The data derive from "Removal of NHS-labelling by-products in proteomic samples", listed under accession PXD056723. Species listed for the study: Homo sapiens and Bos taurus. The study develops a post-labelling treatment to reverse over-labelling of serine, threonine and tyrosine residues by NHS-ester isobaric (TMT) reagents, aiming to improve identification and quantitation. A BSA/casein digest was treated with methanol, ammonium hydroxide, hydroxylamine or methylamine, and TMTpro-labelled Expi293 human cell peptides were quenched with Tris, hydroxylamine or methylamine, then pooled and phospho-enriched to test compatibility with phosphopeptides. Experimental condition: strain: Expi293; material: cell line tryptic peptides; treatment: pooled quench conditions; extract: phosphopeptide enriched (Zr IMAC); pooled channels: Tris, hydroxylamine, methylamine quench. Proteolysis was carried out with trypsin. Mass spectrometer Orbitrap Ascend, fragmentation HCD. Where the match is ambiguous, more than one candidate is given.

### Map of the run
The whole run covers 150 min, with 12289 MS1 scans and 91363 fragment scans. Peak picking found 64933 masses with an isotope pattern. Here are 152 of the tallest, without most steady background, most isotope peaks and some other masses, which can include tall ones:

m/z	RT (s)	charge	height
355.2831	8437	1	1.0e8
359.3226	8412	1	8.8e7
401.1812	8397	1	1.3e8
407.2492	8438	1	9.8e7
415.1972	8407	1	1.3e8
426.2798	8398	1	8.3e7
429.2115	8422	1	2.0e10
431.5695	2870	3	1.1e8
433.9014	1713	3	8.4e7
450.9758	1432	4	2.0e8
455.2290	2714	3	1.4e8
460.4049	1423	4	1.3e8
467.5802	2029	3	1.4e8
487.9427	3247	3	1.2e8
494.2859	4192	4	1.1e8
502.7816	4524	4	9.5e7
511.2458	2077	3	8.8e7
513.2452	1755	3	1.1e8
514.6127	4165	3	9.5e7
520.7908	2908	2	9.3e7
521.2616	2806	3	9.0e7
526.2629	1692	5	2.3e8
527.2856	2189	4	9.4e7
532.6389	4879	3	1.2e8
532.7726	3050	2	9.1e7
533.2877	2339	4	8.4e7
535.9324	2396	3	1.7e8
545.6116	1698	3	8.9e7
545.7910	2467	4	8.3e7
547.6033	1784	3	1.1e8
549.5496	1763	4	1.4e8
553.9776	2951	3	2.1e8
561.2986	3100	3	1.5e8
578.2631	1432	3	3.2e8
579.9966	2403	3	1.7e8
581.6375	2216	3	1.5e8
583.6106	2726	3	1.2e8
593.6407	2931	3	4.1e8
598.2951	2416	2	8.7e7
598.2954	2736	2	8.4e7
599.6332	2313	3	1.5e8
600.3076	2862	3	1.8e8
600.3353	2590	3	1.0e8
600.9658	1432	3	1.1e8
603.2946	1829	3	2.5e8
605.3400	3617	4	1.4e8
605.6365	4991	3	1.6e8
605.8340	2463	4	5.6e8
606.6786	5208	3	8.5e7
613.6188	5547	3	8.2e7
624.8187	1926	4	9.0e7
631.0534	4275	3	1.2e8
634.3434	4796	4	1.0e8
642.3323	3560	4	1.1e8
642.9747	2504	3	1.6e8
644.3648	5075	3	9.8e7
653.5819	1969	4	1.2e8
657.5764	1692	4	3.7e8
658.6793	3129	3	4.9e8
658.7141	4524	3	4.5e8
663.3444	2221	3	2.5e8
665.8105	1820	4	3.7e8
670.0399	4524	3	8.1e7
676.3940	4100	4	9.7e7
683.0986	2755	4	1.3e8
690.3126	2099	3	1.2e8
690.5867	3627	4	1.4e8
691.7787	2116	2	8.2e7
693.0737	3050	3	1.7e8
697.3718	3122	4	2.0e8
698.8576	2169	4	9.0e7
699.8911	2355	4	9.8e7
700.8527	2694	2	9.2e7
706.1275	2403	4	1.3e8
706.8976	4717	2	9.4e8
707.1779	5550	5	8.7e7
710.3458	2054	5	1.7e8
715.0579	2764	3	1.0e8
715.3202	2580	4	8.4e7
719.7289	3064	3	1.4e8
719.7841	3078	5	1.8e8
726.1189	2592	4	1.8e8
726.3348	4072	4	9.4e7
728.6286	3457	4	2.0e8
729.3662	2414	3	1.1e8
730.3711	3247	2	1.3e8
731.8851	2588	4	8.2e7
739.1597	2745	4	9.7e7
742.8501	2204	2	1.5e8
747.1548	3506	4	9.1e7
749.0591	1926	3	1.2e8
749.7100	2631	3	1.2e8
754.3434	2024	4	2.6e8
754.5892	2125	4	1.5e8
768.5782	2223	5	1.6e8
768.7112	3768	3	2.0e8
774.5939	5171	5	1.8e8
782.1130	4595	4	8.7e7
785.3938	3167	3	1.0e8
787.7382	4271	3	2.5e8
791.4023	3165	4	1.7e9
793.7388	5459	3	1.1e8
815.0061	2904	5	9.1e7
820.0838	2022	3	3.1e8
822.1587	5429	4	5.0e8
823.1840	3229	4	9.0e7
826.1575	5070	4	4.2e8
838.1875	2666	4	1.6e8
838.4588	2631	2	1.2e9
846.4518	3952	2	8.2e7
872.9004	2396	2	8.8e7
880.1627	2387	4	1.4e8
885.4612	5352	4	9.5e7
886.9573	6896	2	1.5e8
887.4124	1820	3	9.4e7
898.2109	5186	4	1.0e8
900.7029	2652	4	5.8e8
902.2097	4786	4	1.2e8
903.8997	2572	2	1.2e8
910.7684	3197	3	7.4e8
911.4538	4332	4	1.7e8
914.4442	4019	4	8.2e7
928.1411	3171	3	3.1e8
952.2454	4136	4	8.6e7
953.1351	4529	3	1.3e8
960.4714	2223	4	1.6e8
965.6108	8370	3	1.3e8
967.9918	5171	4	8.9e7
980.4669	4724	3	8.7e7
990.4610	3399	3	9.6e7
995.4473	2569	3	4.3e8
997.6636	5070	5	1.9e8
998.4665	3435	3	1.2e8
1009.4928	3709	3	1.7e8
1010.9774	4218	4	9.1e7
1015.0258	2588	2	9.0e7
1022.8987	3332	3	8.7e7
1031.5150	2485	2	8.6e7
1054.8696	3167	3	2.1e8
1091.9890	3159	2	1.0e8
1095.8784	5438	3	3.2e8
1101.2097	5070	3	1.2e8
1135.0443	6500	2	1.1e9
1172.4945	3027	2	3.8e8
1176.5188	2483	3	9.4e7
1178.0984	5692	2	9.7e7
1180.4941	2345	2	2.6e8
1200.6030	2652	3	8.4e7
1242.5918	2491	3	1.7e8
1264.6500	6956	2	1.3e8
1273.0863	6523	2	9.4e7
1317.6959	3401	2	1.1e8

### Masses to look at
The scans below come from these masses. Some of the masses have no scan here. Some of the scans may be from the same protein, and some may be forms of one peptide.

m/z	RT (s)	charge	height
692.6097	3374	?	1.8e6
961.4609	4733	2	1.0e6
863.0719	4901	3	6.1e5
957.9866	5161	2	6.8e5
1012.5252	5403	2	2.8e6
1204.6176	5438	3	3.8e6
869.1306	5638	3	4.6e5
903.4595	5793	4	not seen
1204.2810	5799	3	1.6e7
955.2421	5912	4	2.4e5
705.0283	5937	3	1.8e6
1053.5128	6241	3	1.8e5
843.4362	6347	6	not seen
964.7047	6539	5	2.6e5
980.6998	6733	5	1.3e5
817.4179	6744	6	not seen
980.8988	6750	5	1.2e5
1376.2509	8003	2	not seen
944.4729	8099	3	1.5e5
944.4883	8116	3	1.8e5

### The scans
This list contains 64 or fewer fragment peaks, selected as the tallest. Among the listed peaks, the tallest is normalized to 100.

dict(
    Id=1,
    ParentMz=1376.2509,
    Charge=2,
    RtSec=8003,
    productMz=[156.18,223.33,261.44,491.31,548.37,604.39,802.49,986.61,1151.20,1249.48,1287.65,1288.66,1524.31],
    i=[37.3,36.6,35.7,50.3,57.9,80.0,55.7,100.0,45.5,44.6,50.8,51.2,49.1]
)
Possible sequences:
1. (+304.21)-SVLPTAIPAVLPAASPC(+57.02)SS(+79.97)PK(+304.21)	0.75
2. (+304.21)-SVLPTAIPAVLPAASPC(+57.02)S(+79.97)SPK(+304.21)	0.05
3. (+304.21)-SVLPTAIPAVLPAAS(+79.97)PC(+57.02)SSPK(+304.21)	0.05
The fragments leave the site open.
Source protein: Serine/threonine-protein kinase D3 (PRKD3, O94806)
Fragment ions, assuming the first: 986.61 -> b7, 604.39 -> b3, 548.37 -> y2, 802.49 -> b5, 1288.66 -> y10-H3PO4 isotope, 1287.65 -> y10-H3PO4, 491.31 -> b2

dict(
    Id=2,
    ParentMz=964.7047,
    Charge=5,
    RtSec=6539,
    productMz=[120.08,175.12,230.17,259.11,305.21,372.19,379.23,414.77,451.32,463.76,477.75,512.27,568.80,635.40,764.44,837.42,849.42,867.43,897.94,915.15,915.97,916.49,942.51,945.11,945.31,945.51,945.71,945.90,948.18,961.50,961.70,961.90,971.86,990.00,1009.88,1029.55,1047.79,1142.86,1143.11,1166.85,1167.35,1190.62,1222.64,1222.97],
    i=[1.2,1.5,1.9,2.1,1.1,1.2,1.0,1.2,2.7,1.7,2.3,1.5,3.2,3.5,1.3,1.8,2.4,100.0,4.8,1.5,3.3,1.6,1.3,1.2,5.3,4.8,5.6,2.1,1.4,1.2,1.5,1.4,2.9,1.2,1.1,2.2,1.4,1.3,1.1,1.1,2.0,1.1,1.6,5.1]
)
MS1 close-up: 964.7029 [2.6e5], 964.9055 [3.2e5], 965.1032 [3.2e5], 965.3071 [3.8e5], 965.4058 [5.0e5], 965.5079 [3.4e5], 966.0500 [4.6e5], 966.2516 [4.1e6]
Possible sequences:
1. (+304.21)-RLS(+79.97)NVSLPGPGLSVPRPLQPEYVALPSEESHVHQEPSK(+304.21)	0.80
Source protein: Serine/threonine-protein kinase D3 (PRKD3, O94806), if the peptide is right
Fragment ions: 945.71 -> precursor-H3PO4^5+ 3rd isotope, 945.31 -> precursor-H3PO4^5+ isotope, 1222.97 -> y31^3+ isotope, 897.94 -> y13^2+, 945.51 -> precursor-H3PO4^5+ 2nd isotope, 635.40 -> y3, 568.80 -> b7-H2O^2+, 451.32 -> y1, 849.42 -> y12^2+, 477.75 -> b5^2+, 1029.55 -> y6, 837.42 -> b4-H2O, 1222.64 -> y31^3+, 512.27 -> b6-H2O^2+, 764.44 -> y4, 945.11 -> precursor-H3PO4^5+, 990.00 -> y15^2+, 305.21 -> cleaved tag, 379.23 -> b4-H3PO4^2+

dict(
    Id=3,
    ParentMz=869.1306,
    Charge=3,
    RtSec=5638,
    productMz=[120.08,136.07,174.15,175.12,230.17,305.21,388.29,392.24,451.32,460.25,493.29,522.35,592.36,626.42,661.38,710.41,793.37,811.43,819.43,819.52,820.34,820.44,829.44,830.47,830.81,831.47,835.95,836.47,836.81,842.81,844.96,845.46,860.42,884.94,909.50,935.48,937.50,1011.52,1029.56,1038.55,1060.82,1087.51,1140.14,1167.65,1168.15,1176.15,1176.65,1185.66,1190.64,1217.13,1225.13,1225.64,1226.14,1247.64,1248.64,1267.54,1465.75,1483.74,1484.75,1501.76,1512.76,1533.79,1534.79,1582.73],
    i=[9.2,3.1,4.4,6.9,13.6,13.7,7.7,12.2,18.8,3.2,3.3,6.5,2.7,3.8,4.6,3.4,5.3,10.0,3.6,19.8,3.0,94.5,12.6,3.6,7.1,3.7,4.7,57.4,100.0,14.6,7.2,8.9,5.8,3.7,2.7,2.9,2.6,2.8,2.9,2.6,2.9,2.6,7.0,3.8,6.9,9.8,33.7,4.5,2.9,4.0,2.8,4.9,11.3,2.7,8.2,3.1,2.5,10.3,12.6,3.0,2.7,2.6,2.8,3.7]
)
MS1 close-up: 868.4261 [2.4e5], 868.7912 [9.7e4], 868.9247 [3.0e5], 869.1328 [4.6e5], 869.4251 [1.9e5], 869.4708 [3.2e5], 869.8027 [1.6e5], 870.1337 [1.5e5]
Possible sequences:
1. (+304.21)-STVS(+79.97)ETFMSK(+304.21)PSIAK(+304.21)	0.75
2. (+304.21)-STVSET(+79.97)FMSK(+304.21)PSIAK(+304.21)	0.15
The fragments leave the site open.
Source protein: SLIT-ROBO Rho GTPase-activating protein 2 (SRGAP2, O75044) (or a close relative)
Fragment ions, assuming the first: 836.81 -> precursor-H3PO4^3+ isotope, 836.47 -> precursor-H3PO4^3+, 819.52 -> y5, 451.32 -> y1, 305.21 -> cleaved tag, 392.24 -> b1, 120.08 -> immonium F, 845.46 -> b10-H3PO4^2+ isotope, 844.96 -> b10-H3PO4^2+, 522.35 -> y2, 661.38 -> b4-H3PO4, 626.42 -> y6^2+, 884.94 -> b10-H2O^2+, 493.29 -> b2, 1267.54 -> b8, 592.36 -> b3

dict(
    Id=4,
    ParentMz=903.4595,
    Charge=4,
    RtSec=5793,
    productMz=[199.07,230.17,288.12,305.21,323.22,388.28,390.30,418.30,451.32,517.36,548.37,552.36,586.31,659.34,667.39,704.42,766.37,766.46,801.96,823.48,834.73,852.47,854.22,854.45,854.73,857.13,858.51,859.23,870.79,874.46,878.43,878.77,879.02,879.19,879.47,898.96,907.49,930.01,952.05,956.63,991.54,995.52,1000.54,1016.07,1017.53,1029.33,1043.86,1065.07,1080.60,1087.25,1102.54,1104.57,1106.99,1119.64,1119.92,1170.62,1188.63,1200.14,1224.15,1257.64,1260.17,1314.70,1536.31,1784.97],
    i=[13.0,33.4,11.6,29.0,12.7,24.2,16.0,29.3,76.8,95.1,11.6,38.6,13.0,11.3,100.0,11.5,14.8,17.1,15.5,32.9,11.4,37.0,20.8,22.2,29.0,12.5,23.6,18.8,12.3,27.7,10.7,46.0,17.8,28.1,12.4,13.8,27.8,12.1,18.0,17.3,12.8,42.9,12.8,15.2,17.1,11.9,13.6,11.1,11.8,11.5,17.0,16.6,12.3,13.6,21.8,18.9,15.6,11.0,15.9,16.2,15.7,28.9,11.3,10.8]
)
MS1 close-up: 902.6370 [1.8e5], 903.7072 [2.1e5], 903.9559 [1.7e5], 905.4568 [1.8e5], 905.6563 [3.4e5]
Possible sequences:
1. (+304.21)-LVPS(+79.97)QEETK(+304.21)LSVEESEAAGDGVDTK(+304.21)	0.85
2. (+304.21)-LVPSQEET(+79.97)K(+304.21)LSVEESEAAGDGVDTK(+304.21)	0.10
The fragments leave the site open.
Source protein: Nuclear autoantigenic sperm protein (NASP, P49321)
Fragment ions, assuming the first: 667.39 -> y3, 517.36 -> b2, 451.32 -> y1, 995.52 -> y7, 552.36 -> y2, 823.48 -> y5, 418.30 -> b1, 305.21 -> cleaved tag, 907.49 -> b10^2+, 858.51 -> b10-H3PO4^2+, 1170.62 -> b8-H3PO4, 766.46 -> y4, 390.30 -> a1, 1224.15 -> b17-H3PO4^2+, 1188.63 -> b16-H3PO4^2+, 801.96 -> b9-H3PO4^2+, 1016.07 -> b13-H3PO4^2+, 898.96 -> precursor-H2O^4+, 1000.54 -> b12^2+, 991.54 -> b12-H2O^2+, 1080.60 -> b14-H3PO4^2+, 288.12 -> internal-SEA, 1065.07 -> b13^2+

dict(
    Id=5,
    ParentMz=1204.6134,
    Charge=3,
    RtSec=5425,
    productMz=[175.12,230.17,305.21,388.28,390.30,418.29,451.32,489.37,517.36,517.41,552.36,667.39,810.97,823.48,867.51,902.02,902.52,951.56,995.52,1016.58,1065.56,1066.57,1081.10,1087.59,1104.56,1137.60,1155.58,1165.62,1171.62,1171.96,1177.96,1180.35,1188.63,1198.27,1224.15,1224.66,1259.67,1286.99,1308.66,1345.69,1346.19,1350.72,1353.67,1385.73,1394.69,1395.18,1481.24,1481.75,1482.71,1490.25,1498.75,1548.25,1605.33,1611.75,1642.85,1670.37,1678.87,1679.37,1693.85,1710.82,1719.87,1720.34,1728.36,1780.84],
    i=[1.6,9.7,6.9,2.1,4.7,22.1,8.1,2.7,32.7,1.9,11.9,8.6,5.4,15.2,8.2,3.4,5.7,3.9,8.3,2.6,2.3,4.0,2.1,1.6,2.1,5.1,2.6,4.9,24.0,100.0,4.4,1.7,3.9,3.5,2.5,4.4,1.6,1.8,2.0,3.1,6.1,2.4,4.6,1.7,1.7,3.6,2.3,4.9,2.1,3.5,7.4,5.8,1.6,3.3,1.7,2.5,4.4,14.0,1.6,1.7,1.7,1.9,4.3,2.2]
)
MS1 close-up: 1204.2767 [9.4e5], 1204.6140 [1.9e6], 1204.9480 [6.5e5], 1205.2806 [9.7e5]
Possible sequences:
1. (+304.21)-LVPSQEETK(+304.21)LS(+79.97)VEESEAAGDGVDTK(+304.21) as its M+1 isotope	0.99
Source protein: Nuclear autoantigenic sperm protein (NASP, P49321)
Fragment ions: 1171.96 -> precursor-H3PO4^3+ isotope, 517.36 -> b2, 1171.62 -> precursor-H3PO4^3+, 418.29 -> b1, 823.48 -> y5, 552.36 -> y2, 667.39 -> y3, 995.52 -> y7, 867.51 -> b10^2+, 451.32 -> y1, 1498.75 -> y23-H3PO4^2+, 305.21 -> cleaved tag, 1346.19 -> b20-H3PO4^2+ isotope, 902.52 -> b11-H3PO4^2+ isotope, 810.97 -> b9^2+, 1137.60 -> y9, 1481.75 -> b23-H3PO4^2+ isotope, 390.30 -> a1, 1353.67 -> y11, 1224.66 -> b17-H3PO4^2+ isotope, 1066.57 -> y8, 1188.63 -> b8, 951.56 -> b12-H3PO4^2+, 1395.18 -> b20^2+ isotope, 1198.27 -> precursor-H2O^3+, 902.02 -> b11-H3PO4^2+, 1611.75 -> y13, 1345.69 -> b20-H3PO4^2+, 489.37 -> a2, 1224.15 -> b17-H3PO4^2+, 1481.24 -> b23-H3PO4^2+, 1482.71 -> y12, 1308.66 -> b18^2+, 1394.69 -> b20^2+, 1710.82 -> y14, 1087.59 -> b7, 1259.67 -> b18-H3PO4^2+

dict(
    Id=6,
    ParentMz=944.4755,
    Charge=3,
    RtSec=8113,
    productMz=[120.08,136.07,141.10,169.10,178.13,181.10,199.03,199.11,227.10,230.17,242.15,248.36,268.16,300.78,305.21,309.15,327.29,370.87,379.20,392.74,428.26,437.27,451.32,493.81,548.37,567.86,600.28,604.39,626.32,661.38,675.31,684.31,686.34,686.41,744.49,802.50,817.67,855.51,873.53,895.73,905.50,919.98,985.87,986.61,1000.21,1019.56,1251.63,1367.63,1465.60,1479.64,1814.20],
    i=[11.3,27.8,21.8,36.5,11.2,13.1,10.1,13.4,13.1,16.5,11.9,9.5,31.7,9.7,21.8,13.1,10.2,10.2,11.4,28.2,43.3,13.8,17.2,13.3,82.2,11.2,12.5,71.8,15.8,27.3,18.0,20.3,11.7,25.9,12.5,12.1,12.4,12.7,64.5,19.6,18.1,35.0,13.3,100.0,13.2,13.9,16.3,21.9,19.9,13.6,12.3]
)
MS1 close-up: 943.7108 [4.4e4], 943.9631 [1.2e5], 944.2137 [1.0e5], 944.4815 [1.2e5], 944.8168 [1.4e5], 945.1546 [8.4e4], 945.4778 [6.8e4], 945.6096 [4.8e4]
Possible sequences:
1. (+304.21)-SVLPTAIPAVLPAAS(+79.97)PC(+57.02)SS(+79.97)PK(+304.21)	0.55
2. (+304.21)-SVLPTAIPAVLPAASPC(+57.02)S(+79.97)S(+79.97)PK(+304.21)	0.25
3. (+304.21)-SVLPTAIPAVLPAAS(+79.97)PC(+57.02)S(+79.97)SPK(+304.21)	0.10
The fragments leave the site open.
Source protein: Serine/threonine-protein kinase D3 (PRKD3, O94806)
Fragment ions, assuming the first: 986.61 -> b7, 548.37 -> y2, 604.39 -> b3, 873.53 -> b6, 268.16 -> internal-PAV, 1367.63 -> y10-H3PO4, 305.21 -> cleaved tag, 684.31 -> y10-H3PO4^2+, 1465.60 -> y10, 451.32 -> y1, 855.51 -> b6-H2O, 600.28 -> y8-H3PO4^2+, 802.50 -> b5

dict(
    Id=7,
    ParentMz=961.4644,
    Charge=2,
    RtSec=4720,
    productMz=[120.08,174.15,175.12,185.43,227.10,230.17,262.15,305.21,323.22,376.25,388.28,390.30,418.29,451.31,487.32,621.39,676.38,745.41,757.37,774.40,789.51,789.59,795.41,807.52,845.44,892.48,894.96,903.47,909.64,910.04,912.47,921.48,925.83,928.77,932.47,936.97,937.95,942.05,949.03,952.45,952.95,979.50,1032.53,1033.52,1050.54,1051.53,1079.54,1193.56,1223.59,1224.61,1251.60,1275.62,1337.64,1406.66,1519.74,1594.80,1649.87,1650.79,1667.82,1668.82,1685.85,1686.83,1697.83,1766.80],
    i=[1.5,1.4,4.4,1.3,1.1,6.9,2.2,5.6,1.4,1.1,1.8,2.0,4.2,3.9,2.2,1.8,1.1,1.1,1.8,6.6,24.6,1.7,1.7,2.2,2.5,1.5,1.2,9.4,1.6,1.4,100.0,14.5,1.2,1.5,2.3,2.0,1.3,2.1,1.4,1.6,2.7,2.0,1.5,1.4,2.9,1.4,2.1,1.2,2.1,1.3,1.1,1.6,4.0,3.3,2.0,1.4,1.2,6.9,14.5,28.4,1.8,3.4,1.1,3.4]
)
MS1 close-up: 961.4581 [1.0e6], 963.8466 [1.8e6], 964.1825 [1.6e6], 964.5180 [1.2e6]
Possible sequences:
1. (+304.21)-LS(+79.97)NGSFSAPSLTNSR	0.90
2. (+304.21)-LSNGS(+79.97)FSAPSLTNSR	0.05
The fragments leave the site open.
Source protein: Serine/threonine-protein kinase D3 (PRKD3, O94806)
Fragment ions, assuming the first: 912.47 -> precursor-H3PO4^2+, 774.40 -> y7, 305.21 -> cleaved tag, 175.12 -> y1, 418.29 -> b1, 1337.64 -> y13, 1406.66 -> y14-H3PO4, 1050.54 -> b8-H3PO4, 952.95 -> precursor-NH3^2+, 845.44 -> y8, 932.47 -> y9, 262.15 -> y2, 487.32 -> b2-H3PO4, 1079.54 -> y10, 1223.59 -> y12, 390.30 -> a1, 979.50 -> b7-H3PO4, 757.37 -> y7-NH3, 952.45 -> precursor-H2O^2+, 892.48 -> b6-H3PO4, 120.08 -> immonium F, 745.41 -> b5-H3PO4

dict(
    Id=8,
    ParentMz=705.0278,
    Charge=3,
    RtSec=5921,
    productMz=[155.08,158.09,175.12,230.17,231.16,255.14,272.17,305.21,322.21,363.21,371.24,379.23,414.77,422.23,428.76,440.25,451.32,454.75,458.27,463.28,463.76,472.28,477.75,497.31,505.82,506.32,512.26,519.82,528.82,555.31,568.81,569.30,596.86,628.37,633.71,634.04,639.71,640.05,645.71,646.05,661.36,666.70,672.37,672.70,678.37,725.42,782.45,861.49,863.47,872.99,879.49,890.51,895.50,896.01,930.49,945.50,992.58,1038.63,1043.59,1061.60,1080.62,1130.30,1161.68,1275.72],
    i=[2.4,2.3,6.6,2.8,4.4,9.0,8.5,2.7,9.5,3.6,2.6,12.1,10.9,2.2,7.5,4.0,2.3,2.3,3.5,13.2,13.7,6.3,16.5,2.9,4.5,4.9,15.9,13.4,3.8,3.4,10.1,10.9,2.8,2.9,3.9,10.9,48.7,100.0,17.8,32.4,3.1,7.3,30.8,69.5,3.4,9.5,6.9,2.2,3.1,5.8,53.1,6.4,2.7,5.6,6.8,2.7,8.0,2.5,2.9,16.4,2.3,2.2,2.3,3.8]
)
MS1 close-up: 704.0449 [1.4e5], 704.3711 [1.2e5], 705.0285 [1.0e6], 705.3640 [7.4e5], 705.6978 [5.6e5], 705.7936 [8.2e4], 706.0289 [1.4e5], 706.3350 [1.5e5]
Possible sequences:
1. (+304.21)-RLS(+79.97)NVS(+79.97)LPGPGLSVPR	0.99
Source protein: Serine/threonine-protein kinase D3 (PRKD3, O94806)
Fragment ions: 672.70 -> precursor-H3PO4^3+ isotope, 879.49 -> y9, 672.37 -> precursor-H3PO4^3+, 477.75 -> b5^2+, 1061.60 -> y11-H3PO4, 512.26 -> b6-H3PO4^2+, 379.23 -> b4-H3PO4^2+, 569.30 -> b7-H3PO4^2+ isotope, 568.81 -> b7-H3PO4^2+, 725.42 -> y7, 322.21 -> b3-H3PO4^2+, 255.14 -> y2-NH3, 272.17 -> y2, 992.58 -> y10, 428.76 -> b5-H3PO4^2+, 782.45 -> y8, 175.12 -> y1, 231.16 -> b1^2+, 440.25 -> y9^2+, 363.21 -> y7^2+, 458.27 -> y4, 628.37 -> y6, 305.21 -> cleaved tag, 371.24 -> y3, 158.09 -> y1-NH3, 422.23 -> internal-PGPGL, 861.49 -> y9-H2O

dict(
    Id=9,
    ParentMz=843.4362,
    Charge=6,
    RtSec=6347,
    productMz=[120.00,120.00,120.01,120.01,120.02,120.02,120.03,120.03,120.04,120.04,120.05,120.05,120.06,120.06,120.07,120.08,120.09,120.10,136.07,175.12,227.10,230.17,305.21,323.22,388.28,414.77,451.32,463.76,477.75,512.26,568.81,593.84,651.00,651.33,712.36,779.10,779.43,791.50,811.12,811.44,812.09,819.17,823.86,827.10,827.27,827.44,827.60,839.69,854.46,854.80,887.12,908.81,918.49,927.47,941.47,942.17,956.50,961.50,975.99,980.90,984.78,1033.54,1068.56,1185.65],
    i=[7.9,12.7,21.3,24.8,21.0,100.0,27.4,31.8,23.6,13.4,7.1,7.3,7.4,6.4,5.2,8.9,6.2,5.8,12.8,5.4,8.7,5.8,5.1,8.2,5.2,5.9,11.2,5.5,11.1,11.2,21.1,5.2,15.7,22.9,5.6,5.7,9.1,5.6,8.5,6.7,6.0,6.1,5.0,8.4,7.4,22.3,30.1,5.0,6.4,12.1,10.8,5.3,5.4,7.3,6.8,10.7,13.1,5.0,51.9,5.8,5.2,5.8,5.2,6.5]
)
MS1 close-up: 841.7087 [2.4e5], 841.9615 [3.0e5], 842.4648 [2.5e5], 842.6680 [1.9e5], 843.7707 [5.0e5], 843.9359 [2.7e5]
Possible sequences:
1. (+304.21)-RLS(+79.97)NVS(+79.97)LPGPGLSVPRPLQPEYVALPSEESHVHQEPSK(+304.21)R	0.85
Source protein: Serine/threonine-protein kinase D3 (PRKD3, O94806)
Fragment ions: 975.99 -> y14^2+, 827.60 -> precursor-H3PO4^6+ 3rd isotope, 651.33 -> y14^3+ isotope, 827.44 -> precursor-H3PO4^6+ 2nd isotope, 568.81 -> b7-H3PO4^2+, 651.00 -> y14^3+, 136.07 -> immonium Y, 512.26 -> b6-H3PO4^2+, 477.75 -> b5^2+, 887.12 -> b21^3+, 779.43 -> b12-H3PO4^2+, 827.10 -> precursor-H3PO4^6+, 827.27 -> precursor-H3PO4^6+ isotope, 927.47 -> y13^2+, 941.47 -> b22^3+, 1185.65 -> y7, 791.50 -> y4, 712.36 -> y16^3+, 175.12 -> y1, 305.21 -> cleaved tag

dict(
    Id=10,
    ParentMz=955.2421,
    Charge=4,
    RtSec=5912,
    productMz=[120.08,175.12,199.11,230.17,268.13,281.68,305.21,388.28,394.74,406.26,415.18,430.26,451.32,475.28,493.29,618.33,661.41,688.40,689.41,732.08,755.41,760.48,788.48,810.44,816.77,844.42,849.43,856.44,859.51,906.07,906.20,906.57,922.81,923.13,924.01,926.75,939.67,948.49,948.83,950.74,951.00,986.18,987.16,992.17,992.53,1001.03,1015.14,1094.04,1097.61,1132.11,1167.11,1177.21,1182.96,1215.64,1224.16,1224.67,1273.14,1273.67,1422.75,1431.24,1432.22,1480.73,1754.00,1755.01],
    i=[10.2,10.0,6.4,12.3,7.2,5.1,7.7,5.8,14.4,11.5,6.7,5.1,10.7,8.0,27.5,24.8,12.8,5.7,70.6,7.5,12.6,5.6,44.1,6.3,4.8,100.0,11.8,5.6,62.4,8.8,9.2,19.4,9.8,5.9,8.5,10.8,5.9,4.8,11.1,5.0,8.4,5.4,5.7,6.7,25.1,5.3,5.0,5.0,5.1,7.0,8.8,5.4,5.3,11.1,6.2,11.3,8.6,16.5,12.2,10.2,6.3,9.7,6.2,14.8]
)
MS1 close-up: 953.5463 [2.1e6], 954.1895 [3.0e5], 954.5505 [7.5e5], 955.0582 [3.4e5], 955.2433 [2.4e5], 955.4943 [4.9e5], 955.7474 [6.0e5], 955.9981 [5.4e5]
Possible sequences:
1. (+304.21)-TSPVVAPTSEPSS(+79.97)PLHTQLLK(+304.21)DPEPAFQR	0.85
Source protein: SLIT-ROBO Rho GTPase-activating protein 2 (SRGAP2, O75044)
Fragment ions: 844.42 -> y7, 689.41 -> b4, 859.51 -> b6, 788.48 -> b5, 493.29 -> b2, 992.53 -> y14^2+, 618.33 -> y5, 1273.67 -> b10, 661.41 -> a4, 406.26 -> b1, 1224.67 -> y19-H3PO4^2+ isotope, 120.08 -> immonium F, 1431.24 -> y23-H3PO4^2+, 175.12 -> y1, 1273.14 -> y19^2+, 924.01 -> y13^2+, 951.00 -> precursor-NH3^4+, 475.28 -> b2-H2O, 305.21 -> cleaved tag, 732.08 -> y16^3+, 1132.11 -> y17-H3PO4^2+, 415.18 -> internal-PTSE, 199.11 -> internal-PT, 1224.16 -> y19-H3PO4^2+, 987.16 -> y23^3+, 760.48 -> a5, 1097.61 -> y16^2+, 950.74 -> precursor-H2O^4+

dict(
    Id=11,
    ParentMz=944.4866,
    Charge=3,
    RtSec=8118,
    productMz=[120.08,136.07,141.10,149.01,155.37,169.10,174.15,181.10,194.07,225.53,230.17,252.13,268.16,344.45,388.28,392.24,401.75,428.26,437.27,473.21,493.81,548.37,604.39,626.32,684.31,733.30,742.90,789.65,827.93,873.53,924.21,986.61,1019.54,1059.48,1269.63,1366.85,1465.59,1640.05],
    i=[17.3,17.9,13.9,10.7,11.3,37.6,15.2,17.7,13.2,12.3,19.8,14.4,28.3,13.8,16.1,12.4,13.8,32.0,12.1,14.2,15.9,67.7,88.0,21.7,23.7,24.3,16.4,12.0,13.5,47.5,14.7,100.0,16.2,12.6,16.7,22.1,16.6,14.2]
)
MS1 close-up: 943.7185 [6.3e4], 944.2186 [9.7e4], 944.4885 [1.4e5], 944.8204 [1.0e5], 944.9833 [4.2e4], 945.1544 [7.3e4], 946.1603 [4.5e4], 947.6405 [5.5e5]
Possible sequences:
1. (+304.21)-SVLPTAIPAVLPAAS(+79.97)PC(+57.02)SS(+79.97)PK(+304.21)	0.75
2. (+304.21)-SVLPTAIPAVLPAAS(+79.97)PC(+57.02)S(+79.97)SPK(+304.21)	0.10
The fragments leave the site open.
Source protein: Serine/threonine-protein kinase D3 (PRKD3, O94806)
Fragment ions, assuming the first: 986.61 -> b7, 604.39 -> b3, 548.37 -> y2, 873.53 -> b6, 169.10 -> internal-PA, 268.16 -> internal-PAV, 733.30 -> y10^2+, 684.31 -> y10-H3PO4^2+, 1366.85 -> b11, 1465.59 -> y10, 141.10 -> internal-PA-CO, 1059.48 -> y6, 392.24 -> b1

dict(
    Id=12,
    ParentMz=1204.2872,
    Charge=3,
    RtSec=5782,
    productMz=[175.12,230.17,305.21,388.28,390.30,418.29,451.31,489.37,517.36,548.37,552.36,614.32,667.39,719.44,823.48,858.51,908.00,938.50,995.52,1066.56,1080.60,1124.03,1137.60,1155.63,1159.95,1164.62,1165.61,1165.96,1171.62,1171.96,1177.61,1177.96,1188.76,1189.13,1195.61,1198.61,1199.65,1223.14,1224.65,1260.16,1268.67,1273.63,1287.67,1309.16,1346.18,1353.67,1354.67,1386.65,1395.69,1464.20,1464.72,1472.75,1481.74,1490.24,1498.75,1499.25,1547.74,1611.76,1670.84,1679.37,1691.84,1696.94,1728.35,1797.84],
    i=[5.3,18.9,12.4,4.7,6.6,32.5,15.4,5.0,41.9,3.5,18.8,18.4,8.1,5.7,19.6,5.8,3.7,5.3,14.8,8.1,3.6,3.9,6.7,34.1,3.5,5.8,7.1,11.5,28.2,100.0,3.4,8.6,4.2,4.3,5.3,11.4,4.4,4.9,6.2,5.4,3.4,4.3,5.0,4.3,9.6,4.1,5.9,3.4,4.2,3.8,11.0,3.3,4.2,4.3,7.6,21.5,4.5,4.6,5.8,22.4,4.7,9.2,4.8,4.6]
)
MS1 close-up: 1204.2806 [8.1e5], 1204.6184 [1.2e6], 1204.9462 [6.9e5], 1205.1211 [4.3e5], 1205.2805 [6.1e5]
The same neutral mass as scan 4, at another charge and at about the same time. Recurring here: scan 4's b1, b2, y1, y2, y3, y5 and y7.
Possible sequences:
1. (+304.21)-LVPS(+79.97)QEETK(+304.21)LSVEESEAAGDGVDTK(+304.21)	0.65
2. (+304.21)-LVPSQEET(+79.97)K(+304.21)LSVEESEAAGDGVDTK(+304.21)	0.35
The fragments leave the site open.
Source protein: Nuclear autoantigenic sperm protein (NASP, P49321)
Fragment ions, assuming the first: 1171.96 -> precursor-H3PO4^3+ isotope, 517.36 -> b2, 418.29 -> b1, 1171.62 -> precursor-H3PO4^3+, 1499.25 -> y23-H3PO4^2+ isotope, 823.48 -> y5, 552.36 -> y2, 451.31 -> y1, 995.52 -> y7, 305.21 -> cleaved tag, 1198.61 -> precursor-NH3^3+, 1066.56 -> y8, 667.39 -> y3, 1498.75 -> y23-H3PO4^2+, 1137.60 -> y9, 390.30 -> a1, 1354.67 -> y11 isotope, 858.51 -> b10-H3PO4^2+, 938.50 -> y6, 489.37 -> a2, 1797.84 -> y15, 1611.76 -> y13, 1547.74 -> y23^2+, 1353.67 -> y11, 1464.20 -> b22-NH3^2+, 1080.60 -> b14-H3PO4^2+

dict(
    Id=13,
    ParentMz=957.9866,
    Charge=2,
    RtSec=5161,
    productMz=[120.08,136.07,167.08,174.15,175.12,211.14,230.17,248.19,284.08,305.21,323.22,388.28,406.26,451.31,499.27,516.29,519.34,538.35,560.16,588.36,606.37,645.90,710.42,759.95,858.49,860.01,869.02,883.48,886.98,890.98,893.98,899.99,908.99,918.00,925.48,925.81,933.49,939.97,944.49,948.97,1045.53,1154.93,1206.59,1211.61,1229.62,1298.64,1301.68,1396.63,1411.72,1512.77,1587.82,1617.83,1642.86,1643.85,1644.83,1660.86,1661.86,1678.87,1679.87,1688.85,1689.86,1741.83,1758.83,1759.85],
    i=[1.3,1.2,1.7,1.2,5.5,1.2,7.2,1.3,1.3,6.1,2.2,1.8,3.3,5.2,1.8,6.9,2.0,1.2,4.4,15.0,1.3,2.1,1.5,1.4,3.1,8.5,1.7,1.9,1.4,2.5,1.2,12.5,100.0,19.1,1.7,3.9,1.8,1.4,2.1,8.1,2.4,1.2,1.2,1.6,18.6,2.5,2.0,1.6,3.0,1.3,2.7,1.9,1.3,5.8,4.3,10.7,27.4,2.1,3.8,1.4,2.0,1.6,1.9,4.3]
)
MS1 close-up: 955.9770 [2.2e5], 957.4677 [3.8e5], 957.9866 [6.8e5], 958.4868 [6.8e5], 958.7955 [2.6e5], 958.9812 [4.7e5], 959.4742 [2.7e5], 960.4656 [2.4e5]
Possible sequences:
1. (+304.21)-TIS(+79.97)PSTSNNIPLMR	0.95
Source protein: Serine/threonine-protein kinase D3 (PRKD3, O94806) (or a close relative)
Fragment ions: 908.99 -> precursor-H3PO4^2+, 1229.62 -> y11, 588.36 -> b3-H3PO4, 948.97 -> precursor-H2O^2+, 516.29 -> y4, 305.21 -> cleaved tag, 175.12 -> y1, 406.26 -> b1, 1411.72 -> y13-H3PO4, 1298.64 -> y12-H3PO4, 1045.53 -> y9, 944.49 -> y8, 519.34 -> b2, 1301.68 -> b10-H3PO4, 499.27 -> y4-NH3, 1396.63 -> y12, 1211.61 -> y11-H2O, 1642.86 -> b13-H3PO4, 211.14 -> internal-IP

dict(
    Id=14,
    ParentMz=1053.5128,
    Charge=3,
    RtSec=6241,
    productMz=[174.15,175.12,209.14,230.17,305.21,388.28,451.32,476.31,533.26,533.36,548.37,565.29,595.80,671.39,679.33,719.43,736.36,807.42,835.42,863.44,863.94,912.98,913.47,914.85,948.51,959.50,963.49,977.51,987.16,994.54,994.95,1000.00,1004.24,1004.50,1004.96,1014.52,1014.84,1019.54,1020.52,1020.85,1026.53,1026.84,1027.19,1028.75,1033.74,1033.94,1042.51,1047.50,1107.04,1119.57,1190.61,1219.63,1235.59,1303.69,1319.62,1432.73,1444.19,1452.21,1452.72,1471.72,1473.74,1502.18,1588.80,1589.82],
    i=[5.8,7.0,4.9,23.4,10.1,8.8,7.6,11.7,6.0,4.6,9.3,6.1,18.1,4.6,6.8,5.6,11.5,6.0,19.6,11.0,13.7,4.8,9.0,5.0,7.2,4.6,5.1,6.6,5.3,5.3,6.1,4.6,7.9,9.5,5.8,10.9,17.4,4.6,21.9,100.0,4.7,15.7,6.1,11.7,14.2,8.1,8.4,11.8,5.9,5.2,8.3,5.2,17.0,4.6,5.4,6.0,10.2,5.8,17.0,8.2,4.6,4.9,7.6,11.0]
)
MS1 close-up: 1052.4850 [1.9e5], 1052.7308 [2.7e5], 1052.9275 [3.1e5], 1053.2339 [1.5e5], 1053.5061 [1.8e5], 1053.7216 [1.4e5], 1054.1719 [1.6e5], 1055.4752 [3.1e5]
Possible sequences:
1. (+304.21)-MENGVLGNALEGVHVEEEEGEK(+304.21)T(+79.97)	0.90
Source protein: Nuclear autoantigenic sperm protein (NASP, P49321)
Fragment ions: 1020.85 -> precursor-H3PO4^3+, 835.42 -> b5, 863.94 -> b14^2+ isotope, 1047.50 -> precursor-H2O^3+, 736.36 -> b4, 863.44 -> b14^2+, 305.21 -> cleaved tag, 913.47 -> b15^2+ isotope, 1190.61 -> b9, 1471.72 -> b22-NH3^2+, 1588.80 -> b13, 948.51 -> b6, 679.33 -> b3, 977.51 -> b16^2+, 565.29 -> b2, 1432.73 -> b11, 1119.57 -> b8, 912.98 -> b15^2+, 1303.69 -> b10

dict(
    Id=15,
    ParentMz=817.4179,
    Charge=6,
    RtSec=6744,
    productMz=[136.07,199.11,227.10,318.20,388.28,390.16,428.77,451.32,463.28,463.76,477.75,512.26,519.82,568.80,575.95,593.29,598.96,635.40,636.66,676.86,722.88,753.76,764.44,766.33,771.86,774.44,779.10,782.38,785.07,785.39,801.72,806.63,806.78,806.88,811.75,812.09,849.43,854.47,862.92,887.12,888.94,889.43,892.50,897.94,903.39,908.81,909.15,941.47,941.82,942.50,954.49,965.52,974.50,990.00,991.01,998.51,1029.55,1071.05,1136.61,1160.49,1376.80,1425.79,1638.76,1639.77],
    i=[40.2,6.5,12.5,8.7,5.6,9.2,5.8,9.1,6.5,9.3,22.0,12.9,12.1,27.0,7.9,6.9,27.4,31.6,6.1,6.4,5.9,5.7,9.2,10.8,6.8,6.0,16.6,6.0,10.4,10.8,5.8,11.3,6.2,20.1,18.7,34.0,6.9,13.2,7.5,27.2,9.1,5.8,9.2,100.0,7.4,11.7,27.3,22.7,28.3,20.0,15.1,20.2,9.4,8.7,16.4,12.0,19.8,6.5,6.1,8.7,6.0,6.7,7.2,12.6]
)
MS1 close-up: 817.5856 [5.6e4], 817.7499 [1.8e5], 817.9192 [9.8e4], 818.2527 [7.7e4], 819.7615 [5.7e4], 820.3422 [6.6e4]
Relative to scan 9, the neutral mass is about 156.11 Da lighter. Shared peaks include that scan's b5^2+, b21^3+ and b22^3+. Shifted by that mass, divided by the ion's charge: scan 9's y4 to 635.40 (y3 here), y7 to 1029.55 (y6 here), y14^2+ to 897.94 (y13^2+ here), y14^3+ to 598.96 (y13^3+ here).
Possible sequences:
1. (+304.21)-RLS(+79.97)NVS(+79.97)LPGPGLSVPRPLQPEYVALPSEESHVHQEPSK(+304.21)	0.90
Source protein: Serine/threonine-protein kinase D3 (PRKD3, O94806)
Fragment ions: 897.94 -> y13^2+, 136.07 -> immonium Y, 812.09 -> b19^3+ isotope, 635.40 -> y3, 598.96 -> y13^3+, 887.12 -> b21^3+, 568.80 -> b7-H3PO4^2+, 941.47 -> b22^3+, 477.75 -> b5^2+, 1029.55 -> y6, 811.75 -> b19^3+, 954.49 -> y14^2+, 512.26 -> b6-H3PO4^2+, 227.10 -> internal-PE, 974.50 -> b23^3+, 390.16 -> internal-PEY, 892.50 -> y5, 764.44 -> y4, 451.32 -> y1, 888.94 -> y13-H2O^2+, 990.00 -> y15^2+, 318.20 -> y3^2+, 862.92 -> b13-H2O^2+, 771.86 -> b11^2+, 199.11 -> internal-PE-CO, 676.86 -> y9^2+, 636.66 -> y14^3+, 1136.61 -> b7-H3PO4, 722.88 -> b11-H3PO4^2+, 428.77 -> b5-H3PO4^2+, 889.43 -> y13-NH3^2+

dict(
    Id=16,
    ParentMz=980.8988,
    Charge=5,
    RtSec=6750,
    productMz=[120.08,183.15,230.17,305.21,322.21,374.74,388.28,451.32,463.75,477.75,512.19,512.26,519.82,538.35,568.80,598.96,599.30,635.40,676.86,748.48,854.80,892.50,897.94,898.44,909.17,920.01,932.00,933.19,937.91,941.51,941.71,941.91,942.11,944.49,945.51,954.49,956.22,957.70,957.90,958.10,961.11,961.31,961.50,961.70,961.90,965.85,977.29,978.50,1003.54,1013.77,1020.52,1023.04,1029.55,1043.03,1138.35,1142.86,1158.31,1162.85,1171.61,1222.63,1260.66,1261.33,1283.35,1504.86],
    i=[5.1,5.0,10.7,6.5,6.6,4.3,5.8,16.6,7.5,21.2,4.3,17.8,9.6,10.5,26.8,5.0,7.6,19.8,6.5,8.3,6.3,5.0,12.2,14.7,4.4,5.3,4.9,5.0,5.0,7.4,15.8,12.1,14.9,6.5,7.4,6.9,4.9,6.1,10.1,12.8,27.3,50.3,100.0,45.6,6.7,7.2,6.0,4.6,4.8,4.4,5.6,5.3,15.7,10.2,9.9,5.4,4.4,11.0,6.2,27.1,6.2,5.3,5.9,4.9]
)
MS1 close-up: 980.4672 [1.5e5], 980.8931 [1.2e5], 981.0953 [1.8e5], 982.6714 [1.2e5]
Possible sequences:
1. (+304.21)-RLS(+79.97)NVS(+79.97)LPGPGLSVPRPLQPEYVALPSEESHVHQEPSK(+304.21) as its M+1 isotope	0.85
Source protein: Serine/threonine-protein kinase D3 (PRKD3, O94806)
Fragment ions: 961.50 -> precursor-H3PO4^5+ 2nd isotope, 961.31 -> precursor-H3PO4^5+ isotope, 961.70 -> precursor-H3PO4^5+ 3rd isotope, 961.11 -> precursor-H3PO4^5+, 1222.63 -> y31^3+, 568.80 -> b7-H3PO4^2+, 477.75 -> b5^2+, 635.40 -> y3, 512.26 -> b6-H3PO4^2+, 451.32 -> y1, 1029.55 -> y6, 898.44 -> y13^2+ isotope, 897.94 -> y13^2+, 538.35 -> y2, 599.30 -> y13^3+ isotope, 954.49 -> y14^2+, 322.21 -> b3-H3PO4^2+, 305.21 -> cleaved tag, 676.86 -> y9^2+, 977.29 -> precursor-NH3^5+, 598.96 -> y13^3+, 892.50 -> y5

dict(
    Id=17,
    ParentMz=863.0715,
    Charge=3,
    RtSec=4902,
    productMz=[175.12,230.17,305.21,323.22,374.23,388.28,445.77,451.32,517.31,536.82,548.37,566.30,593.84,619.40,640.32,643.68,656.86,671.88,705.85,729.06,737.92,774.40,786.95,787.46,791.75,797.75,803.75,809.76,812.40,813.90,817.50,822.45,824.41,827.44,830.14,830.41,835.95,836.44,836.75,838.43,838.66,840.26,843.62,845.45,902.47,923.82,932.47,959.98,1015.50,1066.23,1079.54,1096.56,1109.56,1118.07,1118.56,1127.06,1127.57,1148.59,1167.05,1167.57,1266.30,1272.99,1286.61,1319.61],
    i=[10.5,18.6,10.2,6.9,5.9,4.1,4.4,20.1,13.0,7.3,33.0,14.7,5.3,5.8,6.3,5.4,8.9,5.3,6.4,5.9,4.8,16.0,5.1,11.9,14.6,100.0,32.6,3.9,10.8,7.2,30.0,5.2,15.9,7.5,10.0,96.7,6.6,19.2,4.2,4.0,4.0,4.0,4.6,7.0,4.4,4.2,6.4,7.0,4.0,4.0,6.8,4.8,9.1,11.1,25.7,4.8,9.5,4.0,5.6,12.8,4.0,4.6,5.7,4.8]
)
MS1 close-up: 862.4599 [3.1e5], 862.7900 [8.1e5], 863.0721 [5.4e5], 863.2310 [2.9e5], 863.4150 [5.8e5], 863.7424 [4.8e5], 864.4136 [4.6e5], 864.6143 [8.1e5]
Compared with scan 7, the neutral mass is about 665.28 Da heavier. Recurring here: that scan's y1, y7, y8, y9 and y10.
Possible sequences:
1. (+304.21)-TGLSARLS(+79.97)NGS(+79.97)FSAPSLTNSR	0.70
2. (+304.21)-TGLS(+79.97)ARLSNGS(+79.97)FSAPSLTNSR	0.10
3. (+304.21)-T(+79.97)GLSARLSNGS(+79.97)FSAPSLTNSR	0.10
The fragments leave the site open.
Source protein: Serine/threonine-protein kinase D3 (PRKD3, O94806)
Fragment ions, assuming the first: 830.41 -> precursor-H3PO4^3+, 548.37 -> a3, 774.40 -> y7, 175.12 -> y1, 305.21 -> cleaved tag, 536.82 -> b8-H3PO4^2+, 845.45 -> y8, 1079.54 -> y10, 705.85 -> b11-H3PO4^2+, 932.47 -> y9, 593.84 -> b9-H3PO4^2+, 1319.61 -> y13-H3PO4, 445.77 -> b6^2+

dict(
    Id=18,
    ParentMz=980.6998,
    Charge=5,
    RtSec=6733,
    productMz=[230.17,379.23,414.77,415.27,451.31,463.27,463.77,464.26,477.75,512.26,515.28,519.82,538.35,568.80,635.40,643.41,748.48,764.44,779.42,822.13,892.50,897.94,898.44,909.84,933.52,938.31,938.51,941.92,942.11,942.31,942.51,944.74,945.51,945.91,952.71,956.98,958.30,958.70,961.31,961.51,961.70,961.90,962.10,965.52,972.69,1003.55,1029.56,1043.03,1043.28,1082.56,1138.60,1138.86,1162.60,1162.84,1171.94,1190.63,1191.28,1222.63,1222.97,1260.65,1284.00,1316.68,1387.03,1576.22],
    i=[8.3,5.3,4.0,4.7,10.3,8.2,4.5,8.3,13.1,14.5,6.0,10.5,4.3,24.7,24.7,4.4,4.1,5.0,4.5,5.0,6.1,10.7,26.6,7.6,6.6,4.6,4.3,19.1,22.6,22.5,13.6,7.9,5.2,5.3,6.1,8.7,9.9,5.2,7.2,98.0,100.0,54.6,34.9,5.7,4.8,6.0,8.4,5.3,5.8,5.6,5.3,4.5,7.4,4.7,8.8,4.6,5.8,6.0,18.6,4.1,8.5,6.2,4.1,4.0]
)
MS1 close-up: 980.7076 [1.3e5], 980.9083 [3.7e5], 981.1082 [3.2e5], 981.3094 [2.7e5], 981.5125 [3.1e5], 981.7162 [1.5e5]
Same neutral mass as scan 15, in a different charge state and at about the same time. Recurring here: scan 15's b5^2+, y1, y3, y4, y5, y6 and y13^2+.
Possible sequences:
1. (+304.21)-RLS(+79.97)NVS(+79.97)LPGPGLSVPRPLQPEYVALPSEESHVHQEPSK(+304.21)	0.90
Source protein: Serine/threonine-protein kinase D3 (PRKD3, O94806)
Fragment ions: 568.80 -> b7-H3PO4^2+, 635.40 -> y3, 1222.97 -> y31^3+ isotope, 512.26 -> b6-H3PO4^2+, 477.75 -> b5^2+, 897.94 -> y13^2+, 451.31 -> y1, 1029.56 -> y6, 892.50 -> y5, 515.28 -> y6^2+, 1222.63 -> y31^3+, 379.23 -> b4-H3PO4^2+, 764.44 -> y4, 779.42 -> b12-H3PO4^2+, 643.41 -> b3-H3PO4, 538.35 -> y2, 1387.03 -> y35^3+

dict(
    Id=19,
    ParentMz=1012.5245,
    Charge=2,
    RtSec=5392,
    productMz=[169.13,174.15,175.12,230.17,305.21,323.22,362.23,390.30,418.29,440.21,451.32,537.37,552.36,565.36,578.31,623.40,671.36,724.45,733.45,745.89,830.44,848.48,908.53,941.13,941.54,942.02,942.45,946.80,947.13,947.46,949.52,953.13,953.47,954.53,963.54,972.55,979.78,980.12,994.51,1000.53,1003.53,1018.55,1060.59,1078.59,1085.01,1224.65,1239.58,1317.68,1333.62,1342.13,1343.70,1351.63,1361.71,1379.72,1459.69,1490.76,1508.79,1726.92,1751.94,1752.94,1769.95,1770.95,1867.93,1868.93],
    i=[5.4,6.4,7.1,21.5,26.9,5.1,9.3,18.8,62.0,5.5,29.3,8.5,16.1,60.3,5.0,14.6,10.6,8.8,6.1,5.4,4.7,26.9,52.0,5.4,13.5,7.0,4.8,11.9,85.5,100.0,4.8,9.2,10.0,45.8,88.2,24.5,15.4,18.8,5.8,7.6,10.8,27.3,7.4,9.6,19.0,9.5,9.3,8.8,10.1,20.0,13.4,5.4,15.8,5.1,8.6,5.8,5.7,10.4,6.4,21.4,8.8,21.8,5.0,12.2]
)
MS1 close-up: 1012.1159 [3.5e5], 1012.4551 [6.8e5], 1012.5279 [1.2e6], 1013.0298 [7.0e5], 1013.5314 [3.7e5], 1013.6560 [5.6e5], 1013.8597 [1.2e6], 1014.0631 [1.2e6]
Possible sequences:
1. (+304.21)-LFPADTS(+79.97)PSTATK(+304.21)	0.98
Source protein: Zinc finger CCHC domain-containing protein 8 (ZCCHC8, Q6NZY4)
Fragment ions: 963.54 -> precursor-H3PO4^2+, 418.29 -> b1, 565.36 -> b2, 908.53 -> y6, 451.32 -> y1, 1018.55 -> b7-H3PO4, 848.48 -> b5, 305.21 -> cleaved tag, 390.30 -> a1, 552.36 -> y2, 1361.71 -> y11-H3PO4, 623.40 -> y3, 1078.59 -> y8-H3PO4, 724.45 -> y4, 1459.69 -> y11, 537.37 -> a2, 733.45 -> b4, 1508.79 -> y12-H3PO4, 949.52 -> b6

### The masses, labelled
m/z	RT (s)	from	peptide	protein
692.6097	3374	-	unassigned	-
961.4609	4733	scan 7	(+304.21)-LS(+79.97)NGSFSAPSLTNSR (site uncertain)	PRKD3
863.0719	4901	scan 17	(+304.21)-TGLSARLS(+79.97)NGS(+79.97)FSAPSLTNSR (site uncertain)	PRKD3
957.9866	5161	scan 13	(+304.21)-TIS(+79.97)PSTSNNIPLMR	PRKD3 (or a close relative)
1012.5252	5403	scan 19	(+304.21)-LFPADTS(+79.97)PSTATK(+304.21)	ZCCHC8
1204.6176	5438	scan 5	(+304.21)-LVPSQEETK(+304.21)LS(+79.97)VEESEAAGDGVDTK(+304.21) as its M+1 isotope	NASP
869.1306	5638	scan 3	(+304.21)-STVS(+79.97)ETFMSK(+304.21)PSIAK(+304.21) (site uncertain)	SRGAP2 (or a close relative)
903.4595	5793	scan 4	(+304.21)-LVPS(+79.97)QEETK(+304.21)LSVEESEAAGDGVDTK(+304.21) (site uncertain)	NASP
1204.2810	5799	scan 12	(+304.21)-LVPS(+79.97)QEETK(+304.21)LSVEESEAAGDGVDTK(+304.21) (site uncertain)	NASP
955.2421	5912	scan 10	(+304.21)-TSPVVAPTSEPSS(+79.97)PLHTQLLK(+304.21)DPEPAFQR	SRGAP2
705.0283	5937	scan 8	(+304.21)-RLS(+79.97)NVS(+79.97)LPGPGLSVPR	PRKD3
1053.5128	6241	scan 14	(+304.21)-MENGVLGNALEGVHVEEEEGEK(+304.21)T(+79.97)	NASP
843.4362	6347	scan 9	(+304.21)-RLS(+79.97)NVS(+79.97)LPGPGLSVPRPLQPEYVALPSEESHVHQEPSK(+304.21)R	PRKD3
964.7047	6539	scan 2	(+304.21)-RLS(+79.97)NVSLPGPGLSVPRPLQPEYVALPSEESHVHQEPSK(+304.21) (uncertain)	PRKD3, if the peptide is right
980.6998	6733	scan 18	(+304.21)-RLS(+79.97)NVS(+79.97)LPGPGLSVPRPLQPEYVALPSEESHVHQEPSK(+304.21)	PRKD3
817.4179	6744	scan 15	(+304.21)-RLS(+79.97)NVS(+79.97)LPGPGLSVPRPLQPEYVALPSEESHVHQEPSK(+304.21)	PRKD3
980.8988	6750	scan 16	(+304.21)-RLS(+79.97)NVS(+79.97)LPGPGLSVPRPLQPEYVALPSEESHVHQEPSK(+304.21) as its M+1 isotope	PRKD3
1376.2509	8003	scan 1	(+304.21)-SVLPTAIPAVLPAASPC(+57.02)SS(+79.97)PK(+304.21) (site uncertain)	PRKD3
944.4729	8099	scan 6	(+304.21)-SVLPTAIPAVLPAAS(+79.97)PC(+57.02)SS(+79.97)PK(+304.21) (site uncertain)	PRKD3
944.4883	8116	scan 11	(+304.21)-SVLPTAIPAVLPAAS(+79.97)PC(+57.02)SS(+79.97)PK(+304.21) (site uncertain)	PRKD3

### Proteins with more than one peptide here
- Scans 1, 6, 7, 8, 9, 11, 13, 15, 16, 17 and 18: 7 peptides of Serine/threonine-protein kinase D3 (PRKD3, O94806). These scans cover residues 13-54, 211-249 and 389-402 of its 890 residues. 1 of the peptides could also come from a close relative. Scan 2 may belong here too.
- Scans 3 and 10: 2 peptides of SLIT-ROBO Rho GTPase-activating protein 2 (SRGAP2, O75044). These scans cover residues 424-438 and 982-1010 of its 1071 residues. 1 of the peptides could also come from a close relative.
- Scans 4, 5, 12 and 14: 2 peptides of Nuclear autoantigenic sperm protein (NASP, P49321). These scans cover residues 101-123 and 418-442 of its 788 residues.